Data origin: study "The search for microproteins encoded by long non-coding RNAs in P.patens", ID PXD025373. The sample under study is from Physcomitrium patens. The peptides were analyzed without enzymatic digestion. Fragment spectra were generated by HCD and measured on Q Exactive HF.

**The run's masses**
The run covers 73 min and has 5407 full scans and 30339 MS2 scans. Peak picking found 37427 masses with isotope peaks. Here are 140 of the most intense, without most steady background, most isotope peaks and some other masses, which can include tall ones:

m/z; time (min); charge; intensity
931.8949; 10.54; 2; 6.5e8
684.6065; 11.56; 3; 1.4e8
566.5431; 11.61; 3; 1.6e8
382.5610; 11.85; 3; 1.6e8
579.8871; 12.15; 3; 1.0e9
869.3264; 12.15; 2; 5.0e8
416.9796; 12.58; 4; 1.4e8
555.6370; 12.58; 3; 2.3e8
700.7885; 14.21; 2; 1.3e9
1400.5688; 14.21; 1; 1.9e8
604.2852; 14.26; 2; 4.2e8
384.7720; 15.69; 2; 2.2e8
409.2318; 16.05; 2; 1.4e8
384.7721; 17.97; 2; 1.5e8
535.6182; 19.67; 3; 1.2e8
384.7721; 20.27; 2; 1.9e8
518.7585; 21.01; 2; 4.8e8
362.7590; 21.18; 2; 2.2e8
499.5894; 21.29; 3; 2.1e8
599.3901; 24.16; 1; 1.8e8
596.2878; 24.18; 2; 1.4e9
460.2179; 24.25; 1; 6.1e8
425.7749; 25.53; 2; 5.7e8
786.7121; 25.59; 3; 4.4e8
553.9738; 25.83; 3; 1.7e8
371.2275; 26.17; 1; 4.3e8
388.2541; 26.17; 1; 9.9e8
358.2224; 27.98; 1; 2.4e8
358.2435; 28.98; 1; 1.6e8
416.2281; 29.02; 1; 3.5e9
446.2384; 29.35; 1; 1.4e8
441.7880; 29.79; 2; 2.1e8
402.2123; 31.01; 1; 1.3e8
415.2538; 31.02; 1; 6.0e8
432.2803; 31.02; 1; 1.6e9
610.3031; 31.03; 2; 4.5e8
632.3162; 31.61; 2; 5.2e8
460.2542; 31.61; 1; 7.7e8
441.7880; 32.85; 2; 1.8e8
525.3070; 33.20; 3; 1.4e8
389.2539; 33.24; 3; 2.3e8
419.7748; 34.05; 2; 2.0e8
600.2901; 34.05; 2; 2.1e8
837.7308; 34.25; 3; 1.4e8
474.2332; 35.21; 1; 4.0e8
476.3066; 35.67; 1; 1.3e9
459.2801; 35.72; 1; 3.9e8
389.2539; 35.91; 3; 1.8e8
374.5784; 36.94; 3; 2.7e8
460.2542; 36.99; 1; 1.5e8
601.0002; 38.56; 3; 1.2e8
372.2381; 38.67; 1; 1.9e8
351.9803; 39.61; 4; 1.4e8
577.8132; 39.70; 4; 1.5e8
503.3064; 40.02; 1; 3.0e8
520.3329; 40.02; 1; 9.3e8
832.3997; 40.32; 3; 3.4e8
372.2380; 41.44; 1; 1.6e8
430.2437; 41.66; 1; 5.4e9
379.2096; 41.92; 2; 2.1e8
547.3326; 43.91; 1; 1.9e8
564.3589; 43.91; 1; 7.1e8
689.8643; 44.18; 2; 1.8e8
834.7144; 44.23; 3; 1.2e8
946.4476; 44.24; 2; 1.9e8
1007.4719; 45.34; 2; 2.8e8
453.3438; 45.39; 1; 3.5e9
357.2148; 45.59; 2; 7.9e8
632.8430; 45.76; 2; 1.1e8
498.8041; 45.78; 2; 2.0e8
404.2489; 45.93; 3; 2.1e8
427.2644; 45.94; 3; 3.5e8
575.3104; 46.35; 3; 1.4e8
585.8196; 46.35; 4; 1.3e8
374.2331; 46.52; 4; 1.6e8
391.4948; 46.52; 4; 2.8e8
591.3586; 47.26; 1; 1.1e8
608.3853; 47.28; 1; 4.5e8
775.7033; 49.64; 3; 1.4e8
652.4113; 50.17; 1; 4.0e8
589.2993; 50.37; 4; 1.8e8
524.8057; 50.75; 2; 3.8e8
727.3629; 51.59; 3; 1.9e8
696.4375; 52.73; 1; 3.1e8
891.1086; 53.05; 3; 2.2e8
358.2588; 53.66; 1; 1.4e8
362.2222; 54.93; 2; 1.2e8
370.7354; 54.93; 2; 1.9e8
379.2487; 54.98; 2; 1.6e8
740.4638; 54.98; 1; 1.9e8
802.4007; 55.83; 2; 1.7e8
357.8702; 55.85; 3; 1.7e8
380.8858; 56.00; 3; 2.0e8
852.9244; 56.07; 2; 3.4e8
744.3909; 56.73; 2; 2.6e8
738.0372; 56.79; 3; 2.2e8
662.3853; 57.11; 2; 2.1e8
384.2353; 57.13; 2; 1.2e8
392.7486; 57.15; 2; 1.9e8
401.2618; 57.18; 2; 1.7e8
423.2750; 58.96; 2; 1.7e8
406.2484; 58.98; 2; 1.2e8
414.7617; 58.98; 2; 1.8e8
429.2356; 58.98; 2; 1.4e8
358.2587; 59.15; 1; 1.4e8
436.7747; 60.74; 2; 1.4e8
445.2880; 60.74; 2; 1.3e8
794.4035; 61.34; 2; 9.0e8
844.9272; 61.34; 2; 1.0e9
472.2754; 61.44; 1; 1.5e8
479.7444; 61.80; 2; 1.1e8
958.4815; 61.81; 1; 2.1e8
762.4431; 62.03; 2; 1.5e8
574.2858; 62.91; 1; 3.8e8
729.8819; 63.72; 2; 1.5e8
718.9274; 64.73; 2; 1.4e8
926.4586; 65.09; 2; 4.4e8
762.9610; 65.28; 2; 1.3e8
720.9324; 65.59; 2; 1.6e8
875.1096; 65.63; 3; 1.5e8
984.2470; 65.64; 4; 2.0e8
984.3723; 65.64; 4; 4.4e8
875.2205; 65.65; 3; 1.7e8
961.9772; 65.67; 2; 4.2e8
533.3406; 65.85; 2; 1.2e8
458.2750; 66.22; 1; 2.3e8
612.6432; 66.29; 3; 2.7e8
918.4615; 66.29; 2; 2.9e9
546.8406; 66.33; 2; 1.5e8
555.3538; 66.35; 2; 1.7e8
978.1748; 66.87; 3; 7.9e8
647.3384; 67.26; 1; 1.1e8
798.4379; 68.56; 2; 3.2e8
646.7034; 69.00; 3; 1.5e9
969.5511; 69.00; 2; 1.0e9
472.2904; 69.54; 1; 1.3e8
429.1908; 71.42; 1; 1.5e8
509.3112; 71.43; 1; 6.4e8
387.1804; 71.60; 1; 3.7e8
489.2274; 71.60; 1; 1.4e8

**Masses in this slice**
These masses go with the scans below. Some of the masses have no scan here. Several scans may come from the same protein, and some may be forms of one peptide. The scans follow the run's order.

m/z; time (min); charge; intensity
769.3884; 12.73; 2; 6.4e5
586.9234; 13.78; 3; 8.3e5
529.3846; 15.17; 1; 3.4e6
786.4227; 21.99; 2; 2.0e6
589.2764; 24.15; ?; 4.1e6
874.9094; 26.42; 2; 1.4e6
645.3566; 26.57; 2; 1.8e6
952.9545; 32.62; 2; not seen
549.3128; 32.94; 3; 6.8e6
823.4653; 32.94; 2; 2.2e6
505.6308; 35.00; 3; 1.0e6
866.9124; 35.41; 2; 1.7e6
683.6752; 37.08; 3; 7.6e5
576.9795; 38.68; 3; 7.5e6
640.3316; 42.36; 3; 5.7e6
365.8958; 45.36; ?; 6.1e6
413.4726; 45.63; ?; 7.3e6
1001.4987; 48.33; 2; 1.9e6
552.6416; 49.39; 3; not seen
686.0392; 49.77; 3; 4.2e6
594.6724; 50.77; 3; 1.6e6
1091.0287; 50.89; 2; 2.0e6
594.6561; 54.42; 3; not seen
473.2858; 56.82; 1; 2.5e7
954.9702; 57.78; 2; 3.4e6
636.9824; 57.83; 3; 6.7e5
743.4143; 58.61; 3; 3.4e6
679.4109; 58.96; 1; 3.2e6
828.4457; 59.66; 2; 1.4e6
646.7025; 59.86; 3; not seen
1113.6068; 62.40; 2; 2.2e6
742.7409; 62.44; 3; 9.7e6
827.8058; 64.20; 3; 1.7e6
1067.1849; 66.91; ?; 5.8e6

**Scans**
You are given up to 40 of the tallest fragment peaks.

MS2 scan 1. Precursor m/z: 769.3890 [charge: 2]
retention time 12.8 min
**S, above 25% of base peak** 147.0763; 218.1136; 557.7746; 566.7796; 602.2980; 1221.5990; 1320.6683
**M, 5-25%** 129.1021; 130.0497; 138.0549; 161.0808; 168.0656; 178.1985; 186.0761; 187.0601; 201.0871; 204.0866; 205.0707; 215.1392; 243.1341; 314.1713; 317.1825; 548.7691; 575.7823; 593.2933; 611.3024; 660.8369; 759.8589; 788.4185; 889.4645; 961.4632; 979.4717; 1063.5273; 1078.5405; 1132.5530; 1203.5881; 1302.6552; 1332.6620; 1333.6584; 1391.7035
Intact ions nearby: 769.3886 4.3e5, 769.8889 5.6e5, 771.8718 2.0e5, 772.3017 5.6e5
Possible sequences:
  LEASKTSATSSSAVAQ, 99%
Labelled peaks:
y1-NH3 130.0497
y1 147.0763
y2-NH3 201.0871
a2 215.1392
y2 218.1136
b2 243.1341
b3 314.1713
y3 317.1825
b12-H2O 2+ 566.7796
b12 2+ 575.7823
b13-H2O 2+ 602.2980
b13 2+ 611.3024
b14 2+ 660.8369
b8 788.4185
b9 889.4645
b11 1063.5273
b12-H2O 1132.5530
b13-H2O 1203.5881
b13 1221.5990
b14-H2O 1302.6552
b14 1320.6683
b15 1391.7035

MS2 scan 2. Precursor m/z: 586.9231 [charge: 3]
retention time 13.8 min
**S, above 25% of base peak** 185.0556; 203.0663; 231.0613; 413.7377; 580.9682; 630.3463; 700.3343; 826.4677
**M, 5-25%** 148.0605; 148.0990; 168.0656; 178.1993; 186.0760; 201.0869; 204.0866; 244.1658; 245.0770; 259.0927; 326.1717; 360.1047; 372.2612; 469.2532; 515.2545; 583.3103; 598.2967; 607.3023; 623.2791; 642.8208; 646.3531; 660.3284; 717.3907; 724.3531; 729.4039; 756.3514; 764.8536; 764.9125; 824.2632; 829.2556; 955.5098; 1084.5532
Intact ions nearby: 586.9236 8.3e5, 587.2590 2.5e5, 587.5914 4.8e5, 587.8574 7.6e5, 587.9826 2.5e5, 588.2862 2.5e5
Possible sequences:
  DDEDAEEEPVEEKPK, 99%
Labelled peaks:
internal AE 201.0869
a2 203.0663
b2 231.0613
y2 244.1658
internal DE 245.0770
internal EE 259.0927
internal EPV 326.1717
b3 360.1047
y3 372.2612
y7 2+ 413.7377
y8-H2O 2+ 469.2532
internal PVEEK 583.3103
y10-H2O 2+ 598.2967
y10 2+ 607.3023
y5 630.3463
y11 2+ 642.8208
y12 2+ 700.3343
y13 2+ 764.8536
y7 826.4677
y8 955.5098
y9 1084.5532

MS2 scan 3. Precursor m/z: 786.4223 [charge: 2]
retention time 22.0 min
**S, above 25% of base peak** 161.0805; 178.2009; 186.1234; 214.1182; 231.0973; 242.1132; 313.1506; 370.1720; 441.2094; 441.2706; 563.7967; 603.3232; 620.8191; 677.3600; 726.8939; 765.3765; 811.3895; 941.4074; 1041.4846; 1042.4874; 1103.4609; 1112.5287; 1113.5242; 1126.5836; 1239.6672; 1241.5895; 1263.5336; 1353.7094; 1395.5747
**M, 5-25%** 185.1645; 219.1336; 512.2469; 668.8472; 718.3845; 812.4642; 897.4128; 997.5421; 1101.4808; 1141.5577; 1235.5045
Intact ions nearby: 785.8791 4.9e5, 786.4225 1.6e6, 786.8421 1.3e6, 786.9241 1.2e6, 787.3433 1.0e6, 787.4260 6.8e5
Possible sequences:
  IVKGQNTAGQEINVT, 90%
Labelled peaks:
a2 185.1645
y2 219.1336
b11 2+ 563.7967
b13-NH3 2+ 668.8472
b13 2+ 677.3600
b14-NH3 2+ 718.3845
b14 2+ 726.8939
b8 812.4642
b10 997.5421
b11 1126.5836
b12 1239.6672
b13 1353.7094

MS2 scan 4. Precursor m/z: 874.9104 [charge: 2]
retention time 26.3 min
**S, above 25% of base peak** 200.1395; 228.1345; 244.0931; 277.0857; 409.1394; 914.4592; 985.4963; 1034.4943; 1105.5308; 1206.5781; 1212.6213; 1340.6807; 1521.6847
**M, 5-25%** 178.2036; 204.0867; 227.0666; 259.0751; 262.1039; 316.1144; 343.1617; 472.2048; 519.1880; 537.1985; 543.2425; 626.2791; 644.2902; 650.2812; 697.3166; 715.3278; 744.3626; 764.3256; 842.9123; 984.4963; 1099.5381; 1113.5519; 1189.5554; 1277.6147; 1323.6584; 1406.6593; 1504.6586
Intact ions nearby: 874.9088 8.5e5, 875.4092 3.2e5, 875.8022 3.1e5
Possible sequences:
  NIDEATAKAANLQM(ox)EN, 99%
Labelled peaks:
a2 200.1395
b2 228.1345
y2-H2O 244.0931
internal M(ox)E-H2O 259.0751
y2 262.1039
internal M(ox)E 277.0857
internal DEA 316.1144
b3 343.1617
y3 409.1394
b4 472.2048
y4-H2O 519.1880
y4 537.1985
b5 543.2425
b6-H2O 626.2791
b6 644.2902
y5 650.2812
b7-H2O 697.3166
b7 715.3278
b14 2+ 744.3626
y6 764.3256
precursor-CH4SO 2+ 842.9123
b9 914.4592
b10 985.4963
y9 1034.4943
b11 1099.5381
y10 1105.5308
y11-NH3 1189.5554
y11 1206.5781
b12 1212.6213
y12 1277.6147
b13-NH3 1323.6584
b13 1340.6807
y13 1406.6593
y14-NH3 1504.6586
y14 1521.6847

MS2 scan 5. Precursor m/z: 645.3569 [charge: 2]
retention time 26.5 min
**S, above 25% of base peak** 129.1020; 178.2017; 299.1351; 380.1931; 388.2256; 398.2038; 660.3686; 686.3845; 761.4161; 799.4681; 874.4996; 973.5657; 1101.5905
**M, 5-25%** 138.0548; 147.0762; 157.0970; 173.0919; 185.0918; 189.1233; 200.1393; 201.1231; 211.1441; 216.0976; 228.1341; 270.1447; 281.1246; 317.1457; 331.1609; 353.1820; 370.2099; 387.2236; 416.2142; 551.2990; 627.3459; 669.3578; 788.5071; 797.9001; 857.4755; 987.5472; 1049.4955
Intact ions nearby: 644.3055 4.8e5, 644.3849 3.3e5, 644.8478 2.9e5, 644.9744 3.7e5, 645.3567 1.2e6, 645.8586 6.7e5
Possible sequences:
  GASTVLTKTQNIG, 99%
Labelled peaks:
y2 189.1233
internal NI-CO 200.1393
internal TV 201.1231
b3 216.0976
internal NI 228.1341
b4-H2O 299.1351
b4 317.1457
b5-H2O 398.2038
b5 416.2142
b11 2+ 551.2990
y6 660.3686
y7 761.4161
y8-NH3 857.4755
y8 874.4996
y9 973.5657
b10 987.5472
b11 1101.5905

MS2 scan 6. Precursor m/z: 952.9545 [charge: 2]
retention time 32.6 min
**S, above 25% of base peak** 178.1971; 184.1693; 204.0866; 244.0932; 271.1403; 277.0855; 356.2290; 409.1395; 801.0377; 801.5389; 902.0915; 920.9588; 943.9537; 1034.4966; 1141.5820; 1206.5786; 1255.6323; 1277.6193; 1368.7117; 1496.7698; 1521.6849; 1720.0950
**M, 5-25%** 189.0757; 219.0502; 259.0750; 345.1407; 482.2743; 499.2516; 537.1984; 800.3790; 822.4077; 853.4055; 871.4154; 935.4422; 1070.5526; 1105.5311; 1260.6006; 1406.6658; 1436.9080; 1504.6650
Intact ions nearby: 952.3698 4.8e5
Compared with scan 4, the neutral mass is about 156.09 Da heavier. The peaks in common include scan 4's y3, y4, y9, y10, y11, y12, y13 and y14. Moved by the same mass: scan 4's b3 to 499.2516 (b5 here), b6 to 800.3790 (b8 here), b7 to 871.4154 (b9 here), b9 to 1070.5526 (b11 here), b10 to 1141.5820 (b12 here).
Possible sequences:
  VGNIDEATAKAANLQM(ox)EN, 99%
Labelled peaks:
y2-H2O 244.0932
internal M(ox)E-H2O 259.0750
b3 271.1403
internal M(ox)E 277.0855
y3-CH4SO 345.1407
y3 409.1395
b5 499.2516
y4 537.1984
b8 800.3790
b16 2+ 822.4077
b9-H2O 853.4055
b9 871.4154
precursor-CH4SO 2+ 920.9588
precursor-H2O 2+ 943.9537
y9 1034.4966
b11 1070.5526
y10 1105.5311
b12 1141.5820
y11 1206.5786
b13 1255.6323
y12-NH3 1260.6006
y12 1277.6193
b14 1368.7117
y13 1406.6658
b15 1496.7698
y14-NH3 1504.6650
y14 1521.6849

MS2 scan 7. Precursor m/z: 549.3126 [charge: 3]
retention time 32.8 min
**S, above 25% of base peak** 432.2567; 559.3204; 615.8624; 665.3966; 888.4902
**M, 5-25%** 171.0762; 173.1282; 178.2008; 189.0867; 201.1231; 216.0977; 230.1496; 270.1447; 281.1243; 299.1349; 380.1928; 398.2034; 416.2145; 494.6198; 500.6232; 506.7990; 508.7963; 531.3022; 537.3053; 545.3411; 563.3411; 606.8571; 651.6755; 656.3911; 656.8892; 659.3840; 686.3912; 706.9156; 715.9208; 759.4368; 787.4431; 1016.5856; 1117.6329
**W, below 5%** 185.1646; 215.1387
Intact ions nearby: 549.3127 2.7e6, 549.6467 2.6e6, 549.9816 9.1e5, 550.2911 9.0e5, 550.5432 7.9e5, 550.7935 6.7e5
Relative to scan 5, the neutral mass is about 356.22 Da heavier. The peaks in common include scan 5's b3 and b5. Moved by the same mass: that scan's y2 to 545.3411 (y5 here), y6 to 1016.5856 (y9 here), y7 to 1117.6329 (y10 here).
Possible sequences:
  GASTVLTKTQNIGRIS, 99%
Labelled peaks:
internal ST-H2O 171.0762
internal ST 189.0867
y2-H2O 201.1231
internal LT 215.1387
b3 216.0977
internal TK 230.1496
b4-H2O 299.1349
b5-H2O 398.2034
b5 416.2145
y4 432.2567
y9 2+ 508.7963
y5 545.3411
y10 2+ 559.3204
y11-H2O 2+ 606.8571
y11 2+ 615.8624
y12-H2O 2+ 656.3911
y12-NH3 2+ 656.8892
y6 659.3840
y12 2+ 665.3966
y13-H2O 2+ 706.9156
y13 2+ 715.9208
y14 2+ 759.4368
y7 787.4431
y8 888.4902
y9 1016.5856
y10 1117.6329

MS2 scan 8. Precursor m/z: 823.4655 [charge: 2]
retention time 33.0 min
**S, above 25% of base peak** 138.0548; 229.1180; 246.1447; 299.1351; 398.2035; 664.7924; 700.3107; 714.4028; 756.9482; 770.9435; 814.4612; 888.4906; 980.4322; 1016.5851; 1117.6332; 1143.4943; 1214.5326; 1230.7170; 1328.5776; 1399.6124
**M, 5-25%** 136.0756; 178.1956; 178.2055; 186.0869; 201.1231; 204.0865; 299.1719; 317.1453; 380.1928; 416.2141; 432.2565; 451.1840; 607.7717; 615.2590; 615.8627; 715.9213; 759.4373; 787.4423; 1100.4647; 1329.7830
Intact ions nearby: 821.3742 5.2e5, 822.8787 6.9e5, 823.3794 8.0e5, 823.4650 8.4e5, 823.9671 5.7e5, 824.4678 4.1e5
The same neutral mass as scan 7, at another charge and at about the same time. The peaks in common include that scan's y4, y7, y8, y9, y10, y11 2+, y13 2+ and y14 2+.
Possible sequences:
  GASTVLTKTQNIGRIS, 99%
Labelled peaks:
y2-H2O 201.1231
b4-H2O 299.1351
b4 317.1453
b5-H2O 398.2035
b5 416.2141
y4 432.2565
y11 2+ 615.8627
b14 2+ 714.4028
y13 2+ 715.9213
y14 2+ 759.4373
b15 2+ 770.9435
y7 787.4423
precursor-H2O 2+ 814.4612
y8 888.4906
y9 1016.5851
y10 1117.6332
y11 1230.7170
y12 1329.7830
Likely also present: VEEINHEEYANALN [z=2] - b2 229.1180, y2 246.1447, b8 980.4322, b9 1143.4943, b10 1214.5326, b11 1328.5776, b12 1399.6124

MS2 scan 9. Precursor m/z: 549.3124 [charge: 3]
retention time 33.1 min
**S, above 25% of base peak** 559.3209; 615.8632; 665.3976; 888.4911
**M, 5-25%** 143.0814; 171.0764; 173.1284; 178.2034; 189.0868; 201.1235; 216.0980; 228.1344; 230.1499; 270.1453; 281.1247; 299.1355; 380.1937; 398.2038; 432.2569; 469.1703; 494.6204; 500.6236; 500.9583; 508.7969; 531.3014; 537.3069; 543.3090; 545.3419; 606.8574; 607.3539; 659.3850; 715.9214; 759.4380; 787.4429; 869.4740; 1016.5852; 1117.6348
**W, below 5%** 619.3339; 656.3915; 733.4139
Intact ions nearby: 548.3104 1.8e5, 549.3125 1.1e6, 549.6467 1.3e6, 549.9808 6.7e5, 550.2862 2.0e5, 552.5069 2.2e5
The same precursor as scan 7 and at about the same time. Recurring here: that scan's y9, y9 2+, y10, y10 2+, y11 2+, y12 2+, y13 2+ and y14 2+.
Possible sequences:
  GASTVLTKTQNIGRIS, 99%
Labelled peaks:
internal ST-H2O 171.0764
internal ST 189.0868
y2-H2O 201.1235
b3 216.0980
internal NI 228.1344
internal TK 230.1499
b4-H2O 299.1355
b5-H2O 398.2038
y4 432.2569
y9 2+ 508.7969
precursor-H2O 3+ 543.3090
y5 545.3419
y10 2+ 559.3209
y11-H2O 2+ 606.8574
y11-NH3 2+ 607.3539
y11 2+ 615.8632
y12-H2O 2+ 656.3915
y6 659.3850
y12 2+ 665.3976
y13 2+ 715.9214
y14 2+ 759.4380
y7 787.4429
y8 888.4911
y9 1016.5852
y10 1117.6348

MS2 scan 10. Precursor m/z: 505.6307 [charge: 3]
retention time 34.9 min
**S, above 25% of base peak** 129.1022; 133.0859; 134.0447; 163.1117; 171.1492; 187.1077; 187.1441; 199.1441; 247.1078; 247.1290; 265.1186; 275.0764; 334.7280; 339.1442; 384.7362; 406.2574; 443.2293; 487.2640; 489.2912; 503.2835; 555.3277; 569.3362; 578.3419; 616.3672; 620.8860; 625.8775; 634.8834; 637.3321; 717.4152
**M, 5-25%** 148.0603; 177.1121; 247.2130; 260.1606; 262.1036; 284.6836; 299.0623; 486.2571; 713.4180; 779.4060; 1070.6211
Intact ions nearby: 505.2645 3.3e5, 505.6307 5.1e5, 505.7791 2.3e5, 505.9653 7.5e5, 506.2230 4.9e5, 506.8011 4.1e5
Possible sequences:
  VVKTVDAKNVTILD, 90%
Labelled peaks:
y1 134.0447
a2 171.1492
b2 199.1441
y2 247.1290
y9-NH3 2+ 486.2571
b11-H2O 2+ 569.3362
b11 2+ 578.3419
b12-H2O 2+ 625.8775
b12 2+ 634.8834
b7 713.4180

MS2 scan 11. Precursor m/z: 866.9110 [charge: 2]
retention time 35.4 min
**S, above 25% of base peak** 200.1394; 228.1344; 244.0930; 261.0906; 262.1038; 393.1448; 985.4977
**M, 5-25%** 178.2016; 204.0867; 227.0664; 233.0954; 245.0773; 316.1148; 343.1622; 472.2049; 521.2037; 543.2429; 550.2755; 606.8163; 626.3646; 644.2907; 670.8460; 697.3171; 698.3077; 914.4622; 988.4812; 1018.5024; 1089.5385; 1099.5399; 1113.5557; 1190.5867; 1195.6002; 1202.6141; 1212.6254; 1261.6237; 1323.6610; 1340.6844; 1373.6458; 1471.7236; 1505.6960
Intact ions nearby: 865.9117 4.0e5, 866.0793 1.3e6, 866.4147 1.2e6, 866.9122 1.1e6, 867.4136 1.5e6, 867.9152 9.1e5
Compared with scan 4, this peptide measures about 16.00 Da lighter. The peaks in common include that scan's b5, b6, b9, b10, b11, b12, b13 and y2. Shifted by that mass: scan 4's y3 to 393.1448, y4 to 521.2037, y9 to 1018.5024, y10 to 1089.5385, y11 to 1190.5867.
Possible sequences:
  NIDEATAKAANLQMEN, 99%
Labelled peaks:
a2 200.1394
b2 228.1344
internal ME-CO 233.0954
y2-H2O 244.0930
y2-NH3 245.0773
internal ME 261.0906
y2 262.1038
internal DEA 316.1148
b3 343.1622
y3 393.1448
b4 472.2049
y4 521.2037
b5 543.2429
b11 2+ 550.2755
b12 2+ 606.8163
b6 644.2907
b13 2+ 670.8460
b7-H2O 697.3171
b7-NH3 698.3077
b9 914.4622
b10 985.4977
y9 1018.5024
y10 1089.5385
b11 1099.5399
y11 1190.5867
b12-NH3 1195.6002
b12 1212.6254
y12 1261.6237
b13-NH3 1323.6610
b13 1340.6844
y13-NH3 1373.6458
b14 1471.7236
y14 1505.6960

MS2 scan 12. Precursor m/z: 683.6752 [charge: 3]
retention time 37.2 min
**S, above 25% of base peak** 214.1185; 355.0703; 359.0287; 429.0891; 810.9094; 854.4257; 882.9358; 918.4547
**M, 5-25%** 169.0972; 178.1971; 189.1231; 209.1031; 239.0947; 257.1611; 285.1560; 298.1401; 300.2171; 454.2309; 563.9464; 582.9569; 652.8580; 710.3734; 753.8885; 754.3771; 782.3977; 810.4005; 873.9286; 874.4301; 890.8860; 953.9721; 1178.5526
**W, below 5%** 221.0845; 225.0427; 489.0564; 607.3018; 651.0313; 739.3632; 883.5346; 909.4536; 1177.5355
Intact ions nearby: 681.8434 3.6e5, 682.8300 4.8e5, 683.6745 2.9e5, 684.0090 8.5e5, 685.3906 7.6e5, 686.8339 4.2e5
Possible sequences:
  AAAAGSGGSDSQEAVRQFALR, 90%
Labelled peaks:
b3 214.1185
a4 257.1611
b4 285.1560
y11 2+ 652.8580
y12 2+ 710.3734
y13 2+ 753.8885
y14 2+ 782.3977
y15 2+ 810.9094
y16 2+ 854.4257
y17-H2O 2+ 873.9286
y17-NH3 2+ 874.4301
y17 2+ 882.9358
y18-H2O 2+ 909.4536
y18 2+ 918.4547
y19 2+ 953.9721

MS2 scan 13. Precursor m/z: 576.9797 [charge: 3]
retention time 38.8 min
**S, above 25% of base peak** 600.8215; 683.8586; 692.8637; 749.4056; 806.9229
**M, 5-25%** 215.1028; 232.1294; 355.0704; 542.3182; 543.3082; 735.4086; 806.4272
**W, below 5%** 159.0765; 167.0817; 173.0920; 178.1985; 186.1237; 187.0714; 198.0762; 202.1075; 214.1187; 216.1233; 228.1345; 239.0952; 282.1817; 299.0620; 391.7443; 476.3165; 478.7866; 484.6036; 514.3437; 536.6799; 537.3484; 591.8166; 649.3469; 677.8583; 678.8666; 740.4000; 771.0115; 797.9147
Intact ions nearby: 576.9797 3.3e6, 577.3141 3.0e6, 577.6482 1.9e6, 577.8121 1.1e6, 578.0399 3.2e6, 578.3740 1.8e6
Possible sequences:
  VRSRLSASVEDPSLNV, 90%
Labelled peaks:
internal SA 159.0765
y2-H2O 214.1187
y2-NH3 215.1028
internal LN 228.1345
y2 232.1294
b9 2+ 478.7866
b10 2+ 543.3082
b11-H2O 2+ 591.8166
b11 2+ 600.8215
b12 2+ 649.3469
b13-H2O 2+ 683.8586
b13 2+ 692.8637
b14-H2O 2+ 740.4000
b14 2+ 749.4056
b15-NH3 2+ 797.9147
b15 2+ 806.4272
y15-NH3 2+ 806.9229

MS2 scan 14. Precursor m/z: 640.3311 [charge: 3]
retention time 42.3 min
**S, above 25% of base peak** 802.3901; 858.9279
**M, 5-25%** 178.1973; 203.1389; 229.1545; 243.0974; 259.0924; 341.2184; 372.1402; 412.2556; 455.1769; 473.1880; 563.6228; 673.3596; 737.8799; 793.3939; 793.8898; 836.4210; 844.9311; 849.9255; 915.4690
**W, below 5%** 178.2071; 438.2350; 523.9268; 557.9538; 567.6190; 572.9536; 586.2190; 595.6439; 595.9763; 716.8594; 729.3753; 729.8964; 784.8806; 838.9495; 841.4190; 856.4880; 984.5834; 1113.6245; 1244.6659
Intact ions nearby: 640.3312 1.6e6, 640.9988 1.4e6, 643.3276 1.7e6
Possible sequences:
  (ac)-AEETMEKTKKVDGNLLA, 90%
Labelled peaks:
y2 203.1389
b2 243.0974
internal EE 259.0924
internal NLL 341.2184
b3 372.1402
y4-H2O 412.2556
b4-H2O 455.1769
b4 473.1880
b5-H2O 586.2190
b12 2+ 716.8594
b14 2+ 802.3901
y15 2+ 838.9495
b15-H2O 2+ 849.9255
b15 2+ 858.9279
b16 2+ 915.4690

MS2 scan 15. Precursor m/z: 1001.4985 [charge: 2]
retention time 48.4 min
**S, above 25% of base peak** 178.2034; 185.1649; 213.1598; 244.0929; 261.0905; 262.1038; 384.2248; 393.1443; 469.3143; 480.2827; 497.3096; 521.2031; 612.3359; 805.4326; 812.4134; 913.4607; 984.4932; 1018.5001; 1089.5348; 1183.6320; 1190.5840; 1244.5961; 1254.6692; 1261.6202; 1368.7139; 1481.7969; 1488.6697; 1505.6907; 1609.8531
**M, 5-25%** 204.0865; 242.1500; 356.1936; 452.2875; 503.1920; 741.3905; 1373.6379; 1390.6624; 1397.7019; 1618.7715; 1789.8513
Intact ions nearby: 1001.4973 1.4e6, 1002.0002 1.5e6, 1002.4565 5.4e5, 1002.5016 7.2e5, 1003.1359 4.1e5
Against scan 11, the neutral mass is about 269.18 Da heavier. Shared peaks include scan 11's y2, y3, y4, y9, y10, y11, y12 and y14. Moved by the same mass: that scan's b2 to 497.3096 (b5 here), b3 to 612.3359 (b6 here), b5 to 812.4134 (b8 here), b6 to 913.4607 (b9 here), b9 to 1183.6320 (b12 here).
Possible sequences:
  LVGNIDEATAKAANLQMEN, 99%
Labelled peaks:
a2 185.1649
b2 213.1598
internal LQ 242.1500
y2-H2O 244.0929
internal ME 261.0905
y2 262.1038
internal NLQ 356.1936
b4 384.2248
y3 393.1443
a5 469.3143
b5-NH3 480.2827
b5 497.3096
y4-H2O 503.1920
y4 521.2031
b6 612.3359
b16 2+ 805.4326
b8 812.4134
b9 913.4607
b10 984.4932
y9 1018.5001
y10 1089.5348
b12 1183.6320
y11 1190.5840
y12-NH3 1244.5961
b13 1254.6692
y12 1261.6202
b14 1368.7139
y13-NH3 1373.6379
y13 1390.6624
b15 1481.7969
y14-NH3 1488.6697
y14 1505.6907
b16 1609.8531
y15 1618.7715
y17 1789.8513

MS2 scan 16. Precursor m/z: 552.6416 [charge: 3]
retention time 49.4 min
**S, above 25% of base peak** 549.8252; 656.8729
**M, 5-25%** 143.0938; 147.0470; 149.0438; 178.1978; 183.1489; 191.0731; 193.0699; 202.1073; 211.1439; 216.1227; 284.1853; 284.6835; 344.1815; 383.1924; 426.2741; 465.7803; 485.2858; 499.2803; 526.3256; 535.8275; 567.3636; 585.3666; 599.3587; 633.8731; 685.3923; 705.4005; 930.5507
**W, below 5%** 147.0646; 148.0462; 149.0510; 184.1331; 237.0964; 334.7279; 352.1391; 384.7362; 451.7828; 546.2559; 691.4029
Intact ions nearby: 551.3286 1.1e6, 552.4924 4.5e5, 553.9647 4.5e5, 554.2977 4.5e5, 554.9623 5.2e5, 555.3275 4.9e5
Possible sequences:
  RGLAAKGIYPAVDPLD, 90%
Labelled peaks:
internal PL-CO 183.1489
internal PL 211.1439
y3 344.1815
internal PAVD 383.1924
b9 2+ 465.7803
b11 2+ 549.8252
b12 2+ 599.3587
b13 2+ 656.8729
b14 2+ 705.4005
b9 930.5507

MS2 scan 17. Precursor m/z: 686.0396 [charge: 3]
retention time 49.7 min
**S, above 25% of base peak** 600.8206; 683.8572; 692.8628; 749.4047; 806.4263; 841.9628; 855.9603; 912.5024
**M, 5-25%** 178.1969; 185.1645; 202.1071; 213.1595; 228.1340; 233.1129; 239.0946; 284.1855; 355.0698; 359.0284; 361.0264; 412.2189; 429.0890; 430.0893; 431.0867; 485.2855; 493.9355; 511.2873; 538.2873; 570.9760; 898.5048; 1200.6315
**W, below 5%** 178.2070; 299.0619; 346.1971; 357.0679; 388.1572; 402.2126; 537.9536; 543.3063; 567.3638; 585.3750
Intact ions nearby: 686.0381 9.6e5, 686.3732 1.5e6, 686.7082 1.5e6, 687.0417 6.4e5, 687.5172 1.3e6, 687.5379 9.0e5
Compared with scan 13, the neutral mass is about 327.18 Da heavier. Recurring here: scan 13's b10 2+, b11 2+, b13 2+, b14 2+ and b15 2+.
Possible sequences:
  VRSRLSASVEDPSLNVIVD, 90%
Labelled peaks:
internal VI-CO 185.1645
internal VI 213.1595
internal LN 228.1340
y2 233.1129
y3 346.1971
internal PSLN 412.2189
internal PSLNV 511.2873
b10 2+ 543.3063
b11 2+ 600.8206
b13-H2O 2+ 683.8572
b13 2+ 692.8628
b14 2+ 749.4047
b15 2+ 806.4263
b16 2+ 855.9603
b17 2+ 912.5024
b11 1200.6315

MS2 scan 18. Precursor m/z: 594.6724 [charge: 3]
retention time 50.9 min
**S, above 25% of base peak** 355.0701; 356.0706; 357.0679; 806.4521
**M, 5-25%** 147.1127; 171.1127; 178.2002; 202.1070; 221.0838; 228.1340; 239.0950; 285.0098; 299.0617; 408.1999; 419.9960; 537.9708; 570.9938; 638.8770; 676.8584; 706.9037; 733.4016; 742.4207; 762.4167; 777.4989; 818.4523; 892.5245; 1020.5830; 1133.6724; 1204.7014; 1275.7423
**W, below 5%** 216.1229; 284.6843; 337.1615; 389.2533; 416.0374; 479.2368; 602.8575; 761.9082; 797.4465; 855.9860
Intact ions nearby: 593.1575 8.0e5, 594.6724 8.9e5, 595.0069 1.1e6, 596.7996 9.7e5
Possible sequences:
  AVGAAHAALQDTFRILK, 99%
Labelled peaks:
y1 147.1127
b2 171.1127
b3 228.1340
internal GAAH 337.1615
y6 2+ 389.2533
y15 3+ 537.9708
y16 3+ 570.9938
y10 2+ 602.8575
y12 2+ 706.9037
y13 2+ 742.4207
b15 2+ 761.9082
b15 2+ iso1 762.4167
y6 777.4989
y15-H2O 2+ 797.4465
y15 2+ 806.4521
b16 2+ 818.4523
y16 2+ 855.9860
y7 892.5245
y8 1020.5830
y9 1133.6724
y10 1204.7014
y11 1275.7423

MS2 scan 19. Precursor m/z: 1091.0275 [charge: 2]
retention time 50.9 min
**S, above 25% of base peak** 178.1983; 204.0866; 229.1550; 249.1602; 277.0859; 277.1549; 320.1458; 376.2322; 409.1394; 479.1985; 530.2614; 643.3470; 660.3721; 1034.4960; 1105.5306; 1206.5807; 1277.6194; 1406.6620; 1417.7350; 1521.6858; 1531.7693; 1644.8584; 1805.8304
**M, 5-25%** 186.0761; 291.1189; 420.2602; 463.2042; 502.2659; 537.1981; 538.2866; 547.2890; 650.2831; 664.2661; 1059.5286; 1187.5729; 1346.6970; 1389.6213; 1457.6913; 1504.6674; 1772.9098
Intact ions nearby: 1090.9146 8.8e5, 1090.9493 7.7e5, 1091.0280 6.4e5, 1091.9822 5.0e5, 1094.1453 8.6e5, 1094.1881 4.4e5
Relative to scan 6, the neutral mass is about 276.15 Da heavier. The peaks in common include scan 6's y3, y4, y9, y10, y11, y12, y13 and y14. Shifted by that mass: that scan's b3 to 547.2890 (b5 here), b11 to 1346.6970 (b13 here), b12 to 1417.7350 (b14 here), b13 to 1531.7693 (b15 here), b14 to 1644.8584 (b16 here).
Possible sequences:
  YLVGNIDEATAKAANLQM(ox)EN, 99%
Labelled peaks:
a2 249.1602
internal M(ox)E 277.0859
b2 277.1549
y3 409.1394
b5-NH3 530.2614
y4 537.1981
b5 547.2890
b6-NH3 643.3470
y5 650.2831
b6 660.3721
y9 1034.4960
y10 1105.5306
y11 1206.5807
y12 1277.6194
b13 1346.6970
y13-NH3 1389.6213
y13 1406.6620
b14 1417.7350
y14-CH4SO 1457.6913
y14-NH3 1504.6674
y14 1521.6858
b15 1531.7693
b16 1644.8584
b17 1772.9098
y17 1805.8304

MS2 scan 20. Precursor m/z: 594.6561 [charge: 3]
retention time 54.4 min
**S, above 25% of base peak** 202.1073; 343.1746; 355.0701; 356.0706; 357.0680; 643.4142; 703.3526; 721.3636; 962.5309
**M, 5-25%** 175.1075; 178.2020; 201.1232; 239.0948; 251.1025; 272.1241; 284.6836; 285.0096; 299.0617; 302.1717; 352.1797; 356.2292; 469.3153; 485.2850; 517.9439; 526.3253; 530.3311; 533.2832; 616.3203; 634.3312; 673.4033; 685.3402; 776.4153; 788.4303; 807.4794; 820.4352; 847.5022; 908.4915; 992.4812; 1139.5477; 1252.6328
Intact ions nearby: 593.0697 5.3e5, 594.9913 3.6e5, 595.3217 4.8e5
Possible sequences:
  HPLANTSVDGFLKVGAVG, 99%
Labelled peaks:
y2 175.1075
internal VDG 272.1241
b7-H2O 2+ 352.1797
internal KVGA 356.2292
y6 530.3311
b5 533.2832
b6-H2O 616.3203
b6 634.3312
y7 643.4142
b7-H2O 703.3526
b7 721.3636
b8 820.4352
y9 847.5022
y10 962.5309
b10 992.4812
b11 1139.5477
b12 1252.6328

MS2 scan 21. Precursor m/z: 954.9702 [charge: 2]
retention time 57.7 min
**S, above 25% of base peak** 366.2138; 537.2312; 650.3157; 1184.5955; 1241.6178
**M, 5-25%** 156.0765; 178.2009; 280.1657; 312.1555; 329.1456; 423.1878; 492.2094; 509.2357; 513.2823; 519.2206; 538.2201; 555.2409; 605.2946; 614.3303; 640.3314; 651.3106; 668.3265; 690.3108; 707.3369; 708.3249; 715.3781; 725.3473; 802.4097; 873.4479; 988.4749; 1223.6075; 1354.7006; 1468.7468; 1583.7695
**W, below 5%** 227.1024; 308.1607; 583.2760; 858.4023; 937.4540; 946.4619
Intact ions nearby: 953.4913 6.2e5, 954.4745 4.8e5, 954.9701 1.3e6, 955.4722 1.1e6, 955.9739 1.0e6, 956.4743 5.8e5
Possible sequences:
  EPVDNLGPVDASTTFPIH, 99%
Labelled peaks:
y1 156.0765
b2 227.1024
b3-H2O 308.1607
internal PVD 312.1555
internal VDN 329.1456
y3 366.2138
b4-H2O 423.1878
y4 513.2823
b5-H2O 537.2312
b5-NH3 538.2201
b5 555.2409
y5 614.3303
a6 640.3314
b6-H2O 650.3157
b6 668.3265
b7-H2O 707.3369
b7-NH3 708.3249
y6 715.3781
b7 725.3473
y7 802.4097
y8 873.4479
precursor-NH3 2+ 946.4619
y9 988.4749
y11 1184.5955
y12-H2O 1223.6075
y12 1241.6178
y13 1354.7006
y14 1468.7468
y15 1583.7695

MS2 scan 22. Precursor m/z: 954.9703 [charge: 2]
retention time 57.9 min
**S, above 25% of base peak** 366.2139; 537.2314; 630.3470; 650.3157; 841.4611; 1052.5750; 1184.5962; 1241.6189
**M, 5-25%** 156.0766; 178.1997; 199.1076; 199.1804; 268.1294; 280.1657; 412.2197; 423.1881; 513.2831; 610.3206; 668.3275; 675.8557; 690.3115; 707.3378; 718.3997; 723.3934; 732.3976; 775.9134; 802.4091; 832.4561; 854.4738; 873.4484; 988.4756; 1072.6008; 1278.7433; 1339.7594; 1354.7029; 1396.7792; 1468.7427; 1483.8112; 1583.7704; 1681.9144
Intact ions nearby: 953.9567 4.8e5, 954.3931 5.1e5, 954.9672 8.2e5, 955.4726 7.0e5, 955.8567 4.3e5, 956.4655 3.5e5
The same precursor as scan 21 and at about the same time. Recurring here: that scan's y7, y8, y9, y11, y12, y13, y14 and y15.
Possible sequences:
  EPVDNLGPVDASTTFPIH, 99%
Labelled peaks:
y1 156.0766
a2 199.1076
y3 366.2139
b4-H2O 423.1881
y4 513.2831
b5-H2O 537.2314
b6-H2O 650.3157
b6 668.3275
b7-H2O 707.3378
y7 802.4091
y8 873.4484
y9 988.4756
y11 1184.5962
y12 1241.6189
y13 1354.7029
y14 1468.7427
y15 1583.7704

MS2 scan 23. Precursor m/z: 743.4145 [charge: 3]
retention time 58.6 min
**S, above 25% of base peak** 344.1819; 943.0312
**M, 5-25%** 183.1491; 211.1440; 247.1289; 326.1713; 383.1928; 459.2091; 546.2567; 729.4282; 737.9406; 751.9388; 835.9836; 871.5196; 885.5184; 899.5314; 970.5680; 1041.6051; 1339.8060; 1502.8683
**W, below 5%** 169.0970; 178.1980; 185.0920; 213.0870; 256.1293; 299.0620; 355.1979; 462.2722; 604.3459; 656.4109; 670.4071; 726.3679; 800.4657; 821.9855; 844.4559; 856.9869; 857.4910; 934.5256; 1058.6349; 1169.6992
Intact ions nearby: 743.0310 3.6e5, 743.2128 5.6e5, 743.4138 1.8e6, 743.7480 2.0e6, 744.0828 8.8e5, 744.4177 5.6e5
Against scan 16, this peptide measures about 572.32 Da heavier. The peaks in common include that scan's y3. Shifted by that mass, divided by the ion's charge: that scan's b9 to 1502.8683 (b15 here), b9 2+ to 751.9388 (b15 2+ here), b11 2+ to 835.9836 (b17 2+ here), b12 2+ to 885.5184 (b18 2+ here), b13 2+ to 943.0312 (b19 2+ here).
Possible sequences:
  ATTVLSRGLAAKGIYPAVDPLD, 99%
Labelled peaks:
internal PA 169.0970
internal PL-CO 183.1491
internal DP-CO 185.0920
internal PL 211.1440
internal DP 213.0870
y2 247.1289
b3-H2O 256.1293
y3-H2O 326.1713
y3 344.1819
b4-H2O 355.1979
internal PAVD 383.1928
y4 459.2091
internal KGIY 462.2722
b14 2+ 670.4071
y7 726.3679
b7 729.4282
b15 2+ 751.9388
b16 2+ 800.4657
b17 2+ 835.9836
b18 2+ 885.5184
b9 899.5314
b19-NH3 2+ 934.5256
b19 2+ 943.0312
b10 970.5680
b11 1041.6051
b12 1169.6992
b14 1339.8060
b15 1502.8683

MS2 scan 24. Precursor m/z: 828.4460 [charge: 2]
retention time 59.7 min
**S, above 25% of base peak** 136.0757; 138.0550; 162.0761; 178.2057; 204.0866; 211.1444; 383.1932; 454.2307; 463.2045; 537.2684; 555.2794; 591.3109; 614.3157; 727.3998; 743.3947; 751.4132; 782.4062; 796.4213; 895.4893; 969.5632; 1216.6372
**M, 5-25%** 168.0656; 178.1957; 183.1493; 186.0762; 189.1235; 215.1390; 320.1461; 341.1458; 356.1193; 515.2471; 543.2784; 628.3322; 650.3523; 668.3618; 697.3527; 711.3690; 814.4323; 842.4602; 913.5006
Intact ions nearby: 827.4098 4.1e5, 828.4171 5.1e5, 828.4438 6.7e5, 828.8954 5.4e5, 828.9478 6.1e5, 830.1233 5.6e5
Possible sequences:
  VVDTGAALSVPVGEATLG, 90%
Labelled peaks:
y2 189.1235
internal PVGE 383.1932
b5-H2O 454.2307
b6 543.2784
internal PVGEAT 555.2794
b7 614.3157
y7-H2O 628.3322
b8 727.3998
y8 743.3947
b9-H2O 796.4213
b9 814.4323
y9 842.4602
b10-H2O 895.4893
b10 913.5006

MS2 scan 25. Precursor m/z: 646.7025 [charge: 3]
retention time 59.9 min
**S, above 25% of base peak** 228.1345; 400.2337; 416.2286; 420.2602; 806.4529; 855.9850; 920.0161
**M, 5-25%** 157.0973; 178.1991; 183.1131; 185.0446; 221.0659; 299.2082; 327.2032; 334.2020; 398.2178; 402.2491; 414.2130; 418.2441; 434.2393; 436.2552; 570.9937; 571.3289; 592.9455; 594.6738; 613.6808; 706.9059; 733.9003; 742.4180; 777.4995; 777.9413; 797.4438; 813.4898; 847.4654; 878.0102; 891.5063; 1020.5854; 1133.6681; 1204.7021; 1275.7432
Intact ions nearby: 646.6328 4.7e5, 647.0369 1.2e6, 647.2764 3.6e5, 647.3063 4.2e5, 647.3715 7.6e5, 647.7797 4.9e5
Against scan 18, this peptide measures about 156.09 Da heavier. Recurring here: that scan's y9, y10, y11, y12 2+, y13 2+, y15 2+, y16 2+ and y16 3+. Moved by the same mass: scan 18's b2 to 327.2032 (b4 here).
Possible sequences:
  VGAVGAAHAALQDTFRILK, 99%
Labelled peaks:
b2 157.0973
b3 228.1345
a4 299.2082
b4 327.2032
y16 3+ 570.9937
y16 3+ iso1 571.3289
y17 3+ 594.6738
y18 3+ 613.6808
y12 2+ 706.9059
y13 2+ 742.4180
y6 777.4995
y14 2+ 777.9413
y15-H2O 2+ 797.4438
y15 2+ 806.4529
y16-NH3 2+ 847.4654
y16 2+ 855.9850
y17 2+ 891.5063
y18 2+ 920.0161
y8 1020.5854
y9 1133.6681
y10 1204.7021
y11 1275.7432

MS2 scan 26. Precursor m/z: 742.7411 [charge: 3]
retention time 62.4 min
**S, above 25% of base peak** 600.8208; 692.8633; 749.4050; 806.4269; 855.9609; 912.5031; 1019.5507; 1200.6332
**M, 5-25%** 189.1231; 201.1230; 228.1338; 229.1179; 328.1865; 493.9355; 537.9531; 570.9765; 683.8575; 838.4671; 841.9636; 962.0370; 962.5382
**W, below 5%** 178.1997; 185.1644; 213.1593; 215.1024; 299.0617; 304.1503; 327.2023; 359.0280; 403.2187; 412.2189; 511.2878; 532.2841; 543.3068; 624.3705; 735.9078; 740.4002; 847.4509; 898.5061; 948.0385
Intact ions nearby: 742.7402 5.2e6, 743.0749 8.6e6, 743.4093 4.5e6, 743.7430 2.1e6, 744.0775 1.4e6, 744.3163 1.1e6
Compared with scan 17, the neutral mass is about 170.10 Da heavier. The peaks in common include that scan's b10 2+, b11, b11 2+, b13 2+, b14 2+, b15 2+, b16 2+ and b17 2+. Shifted by that mass: scan 17's y2 to 403.2187 (y4 here).
Possible sequences:
  VRSRLSASVEDPSLNVIVDLG, 90%
Labelled peaks:
internal VI-CO 185.1644
y2 189.1231
internal LS 201.1230
internal VI 213.1593
internal VD 215.1024
internal LN 228.1338
internal VE 229.1179
y3 304.1503
internal LNV 327.2023
internal IVD 328.1865
y4 403.2187
internal PSLN 412.2189
internal PSLNV 511.2878
b10 2+ 543.3068
b11 2+ 600.8208
internal PSLNVI 624.3705
b13-H2O 2+ 683.8575
b13 2+ 692.8633
b14-H2O 2+ 740.4002
b14 2+ 749.4050
b15 2+ 806.4269
b16-NH3 2+ 847.4509
b16 2+ 855.9609
b17 2+ 912.5031
b18 2+ 962.0370
b18 2+ iso1 962.5382
b19 2+ 1019.5507
b11 1200.6332

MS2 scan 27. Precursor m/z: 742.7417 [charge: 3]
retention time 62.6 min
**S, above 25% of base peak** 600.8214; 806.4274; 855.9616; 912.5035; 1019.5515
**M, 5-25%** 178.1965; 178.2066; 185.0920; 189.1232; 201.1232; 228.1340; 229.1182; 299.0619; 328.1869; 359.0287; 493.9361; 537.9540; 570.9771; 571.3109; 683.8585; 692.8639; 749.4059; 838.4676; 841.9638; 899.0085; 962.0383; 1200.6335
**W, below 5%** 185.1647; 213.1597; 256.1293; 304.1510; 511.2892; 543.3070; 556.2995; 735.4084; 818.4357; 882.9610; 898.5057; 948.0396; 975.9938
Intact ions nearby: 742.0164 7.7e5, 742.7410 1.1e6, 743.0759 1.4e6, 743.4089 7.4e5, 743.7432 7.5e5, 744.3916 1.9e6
The same precursor as scan 26 and at about the same time. Shared peaks include that scan's b14 2+, b15 2+, b16 2+, b17 2+, b18 2+, b19 2+, y2 and y3.
Possible sequences:
  VRSRLSASVEDPSLNVIVDLG, 90%
Labelled peaks:
internal PS 185.0920
internal VI-CO 185.1647
y2 189.1232
internal LS 201.1232
internal VI 213.1597
internal LN 228.1340
internal VE 229.1182
y3 304.1510
internal IVD 328.1869
internal PSLNV 511.2892
b10 2+ 543.3070
b11 2+ 600.8214
b13-H2O 2+ 683.8585
b13 2+ 692.8639
b14 2+ 749.4059
b15 2+ 806.4274
b16 2+ 855.9616
b17 2+ 912.5035
b18 2+ 962.0383
b19 2+ 1019.5515
b11 1200.6335

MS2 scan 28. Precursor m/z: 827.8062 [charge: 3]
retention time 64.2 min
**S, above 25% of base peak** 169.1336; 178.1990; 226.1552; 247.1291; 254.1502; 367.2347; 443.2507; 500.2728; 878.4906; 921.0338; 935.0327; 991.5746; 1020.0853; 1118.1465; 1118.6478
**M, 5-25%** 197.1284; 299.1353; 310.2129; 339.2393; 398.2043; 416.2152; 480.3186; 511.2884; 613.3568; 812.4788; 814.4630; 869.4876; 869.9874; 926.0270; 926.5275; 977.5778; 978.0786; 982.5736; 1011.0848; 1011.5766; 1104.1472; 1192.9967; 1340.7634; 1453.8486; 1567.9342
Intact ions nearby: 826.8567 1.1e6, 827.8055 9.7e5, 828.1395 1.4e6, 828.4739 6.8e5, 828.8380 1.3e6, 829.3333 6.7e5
Possible sequences:
  GASTVLTKTQNIGRISQIIGPVLD, 90%
Labelled peaks:
internal PV-CO 169.1336
internal PV 197.1284
y2 247.1291
internal GPV 254.1502
b4-H2O 299.1353
internal PVL 310.2129
internal IGPV 367.2347
b5-H2O 398.2043
b5 416.2152
y4 443.2507
y5 500.2728
b6-H2O 511.2884
y6 613.3568
b16 2+ 814.4630
b17-H2O 2+ 869.4876
b17-H2O 2+ iso1 869.9874
b17 2+ 878.4906
b18-H2O 2+ 926.0270
b18-H2O 2+ iso1 926.5275
b18 2+ 935.0327
b19-H2O 2+ 982.5736
b19 2+ 991.5746
b20-H2O 2+ 1011.0848
b20-NH3 2+ 1011.5766
b20 2+ 1020.0853
b22 2+ 1118.1465
b22 2+ iso1 1118.6478

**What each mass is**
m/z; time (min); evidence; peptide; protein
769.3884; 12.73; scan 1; LEASKTSATSSSAVAQ; Uncharacterized protein ycf23 (A9SGF1)
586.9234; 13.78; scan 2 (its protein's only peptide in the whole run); DDEDAEEEPVEEKPK; Eukaryotic translation initiation factor 3 subunit J (A9TBZ8) (rests on one peptide)
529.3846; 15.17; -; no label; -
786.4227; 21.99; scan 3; IVKGQNTAGQEINVT; atpB
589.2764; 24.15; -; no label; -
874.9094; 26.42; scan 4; NIDEATAKAANLQM(ox)EN; atpB
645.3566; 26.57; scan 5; GASTVLTKTQNIG; atpB
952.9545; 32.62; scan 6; VGNIDEATAKAANLQM(ox)EN; atpB
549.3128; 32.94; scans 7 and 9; GASTVLTKTQNIGRIS; atpB
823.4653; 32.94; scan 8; GASTVLTKTQNIGRIS; atpB
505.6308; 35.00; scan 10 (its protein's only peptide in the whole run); VVKTVDAKNVTILD; MPBQ/MBSQ family SAM-binding methyltransferase profile domain-containing protein (A0A2K1KNK6) (rests on one peptide)
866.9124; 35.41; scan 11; NIDEATAKAANLQMEN; atpB
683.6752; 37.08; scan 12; AAAAGSGGSDSQEAVRQFALR; Uncharacterized protein ycf23 (A9SGF1)
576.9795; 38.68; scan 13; VRSRLSASVEDPSLNV; Uncharacterized protein (A9U1R6)
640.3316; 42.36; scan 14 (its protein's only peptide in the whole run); (ac)-AEETMEKTKKVDGNLLA; 2-hydroxyacyl-CoA lyase (A9TV75) (rests on one peptide)
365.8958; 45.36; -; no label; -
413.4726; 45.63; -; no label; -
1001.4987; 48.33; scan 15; LVGNIDEATAKAANLQMEN; atpB
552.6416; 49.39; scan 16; RGLAAKGIYPAVDPLD; atpB
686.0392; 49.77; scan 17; VRSRLSASVEDPSLNVIVD; Uncharacterized protein (A9U1R6)
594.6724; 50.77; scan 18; AVGAAHAALQDTFRILK; Uncharacterized protein (A9U1R6)
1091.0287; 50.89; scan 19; YLVGNIDEATAKAANLQM(ox)EN; atpB
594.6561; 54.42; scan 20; HPLANTSVDGFLKVGAVG; Uncharacterized protein (A9U1R6)
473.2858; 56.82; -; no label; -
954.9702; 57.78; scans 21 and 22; EPVDNLGPVDASTTFPIH; atpB
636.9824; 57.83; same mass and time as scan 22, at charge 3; EPVDNLGPVDASTTFPIH; atpB
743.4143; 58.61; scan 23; ATTVLSRGLAAKGIYPAVDPLD; atpB
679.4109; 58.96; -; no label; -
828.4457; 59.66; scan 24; VVDTGAALSVPVGEATLG; atpB
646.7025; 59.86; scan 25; VGAVGAAHAALQDTFRILK; Uncharacterized protein (A9U1R6)
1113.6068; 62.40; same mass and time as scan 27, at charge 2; VRSRLSASVEDPSLNVIVDLG; Uncharacterized protein (A9U1R6)
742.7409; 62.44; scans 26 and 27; VRSRLSASVEDPSLNVIVDLG; Uncharacterized protein (A9U1R6)
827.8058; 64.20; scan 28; GASTVLTKTQNIGRISQIIGPVLD; atpB
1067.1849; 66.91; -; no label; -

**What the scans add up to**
- Scans 1 and 12: 2 peptides of Uncharacterized protein ycf23 (LOC112274580, A9SGF1). These scans cover residues 57-77 and 309-324 of its 324 residues.
- Scans 3, 4, 5, 6, 7, 8, 9, 11, 15, 16, 19, 21, 22, 23, 24 and 28: 12 peptides of ATP synthase subunit beta, chloroplastic (atpB, P80658). These scans cover residues 9-32, 48-62, 91-108, 116-133, 348-369 and 475-494 of its 494 residues.
- Scans 13, 17, 18, 20, 25, 26 and 27: 6 peptides of Uncharacterized protein (LOC112291633, A9U1R6). These scans cover residues 2-54 of its 147 residues.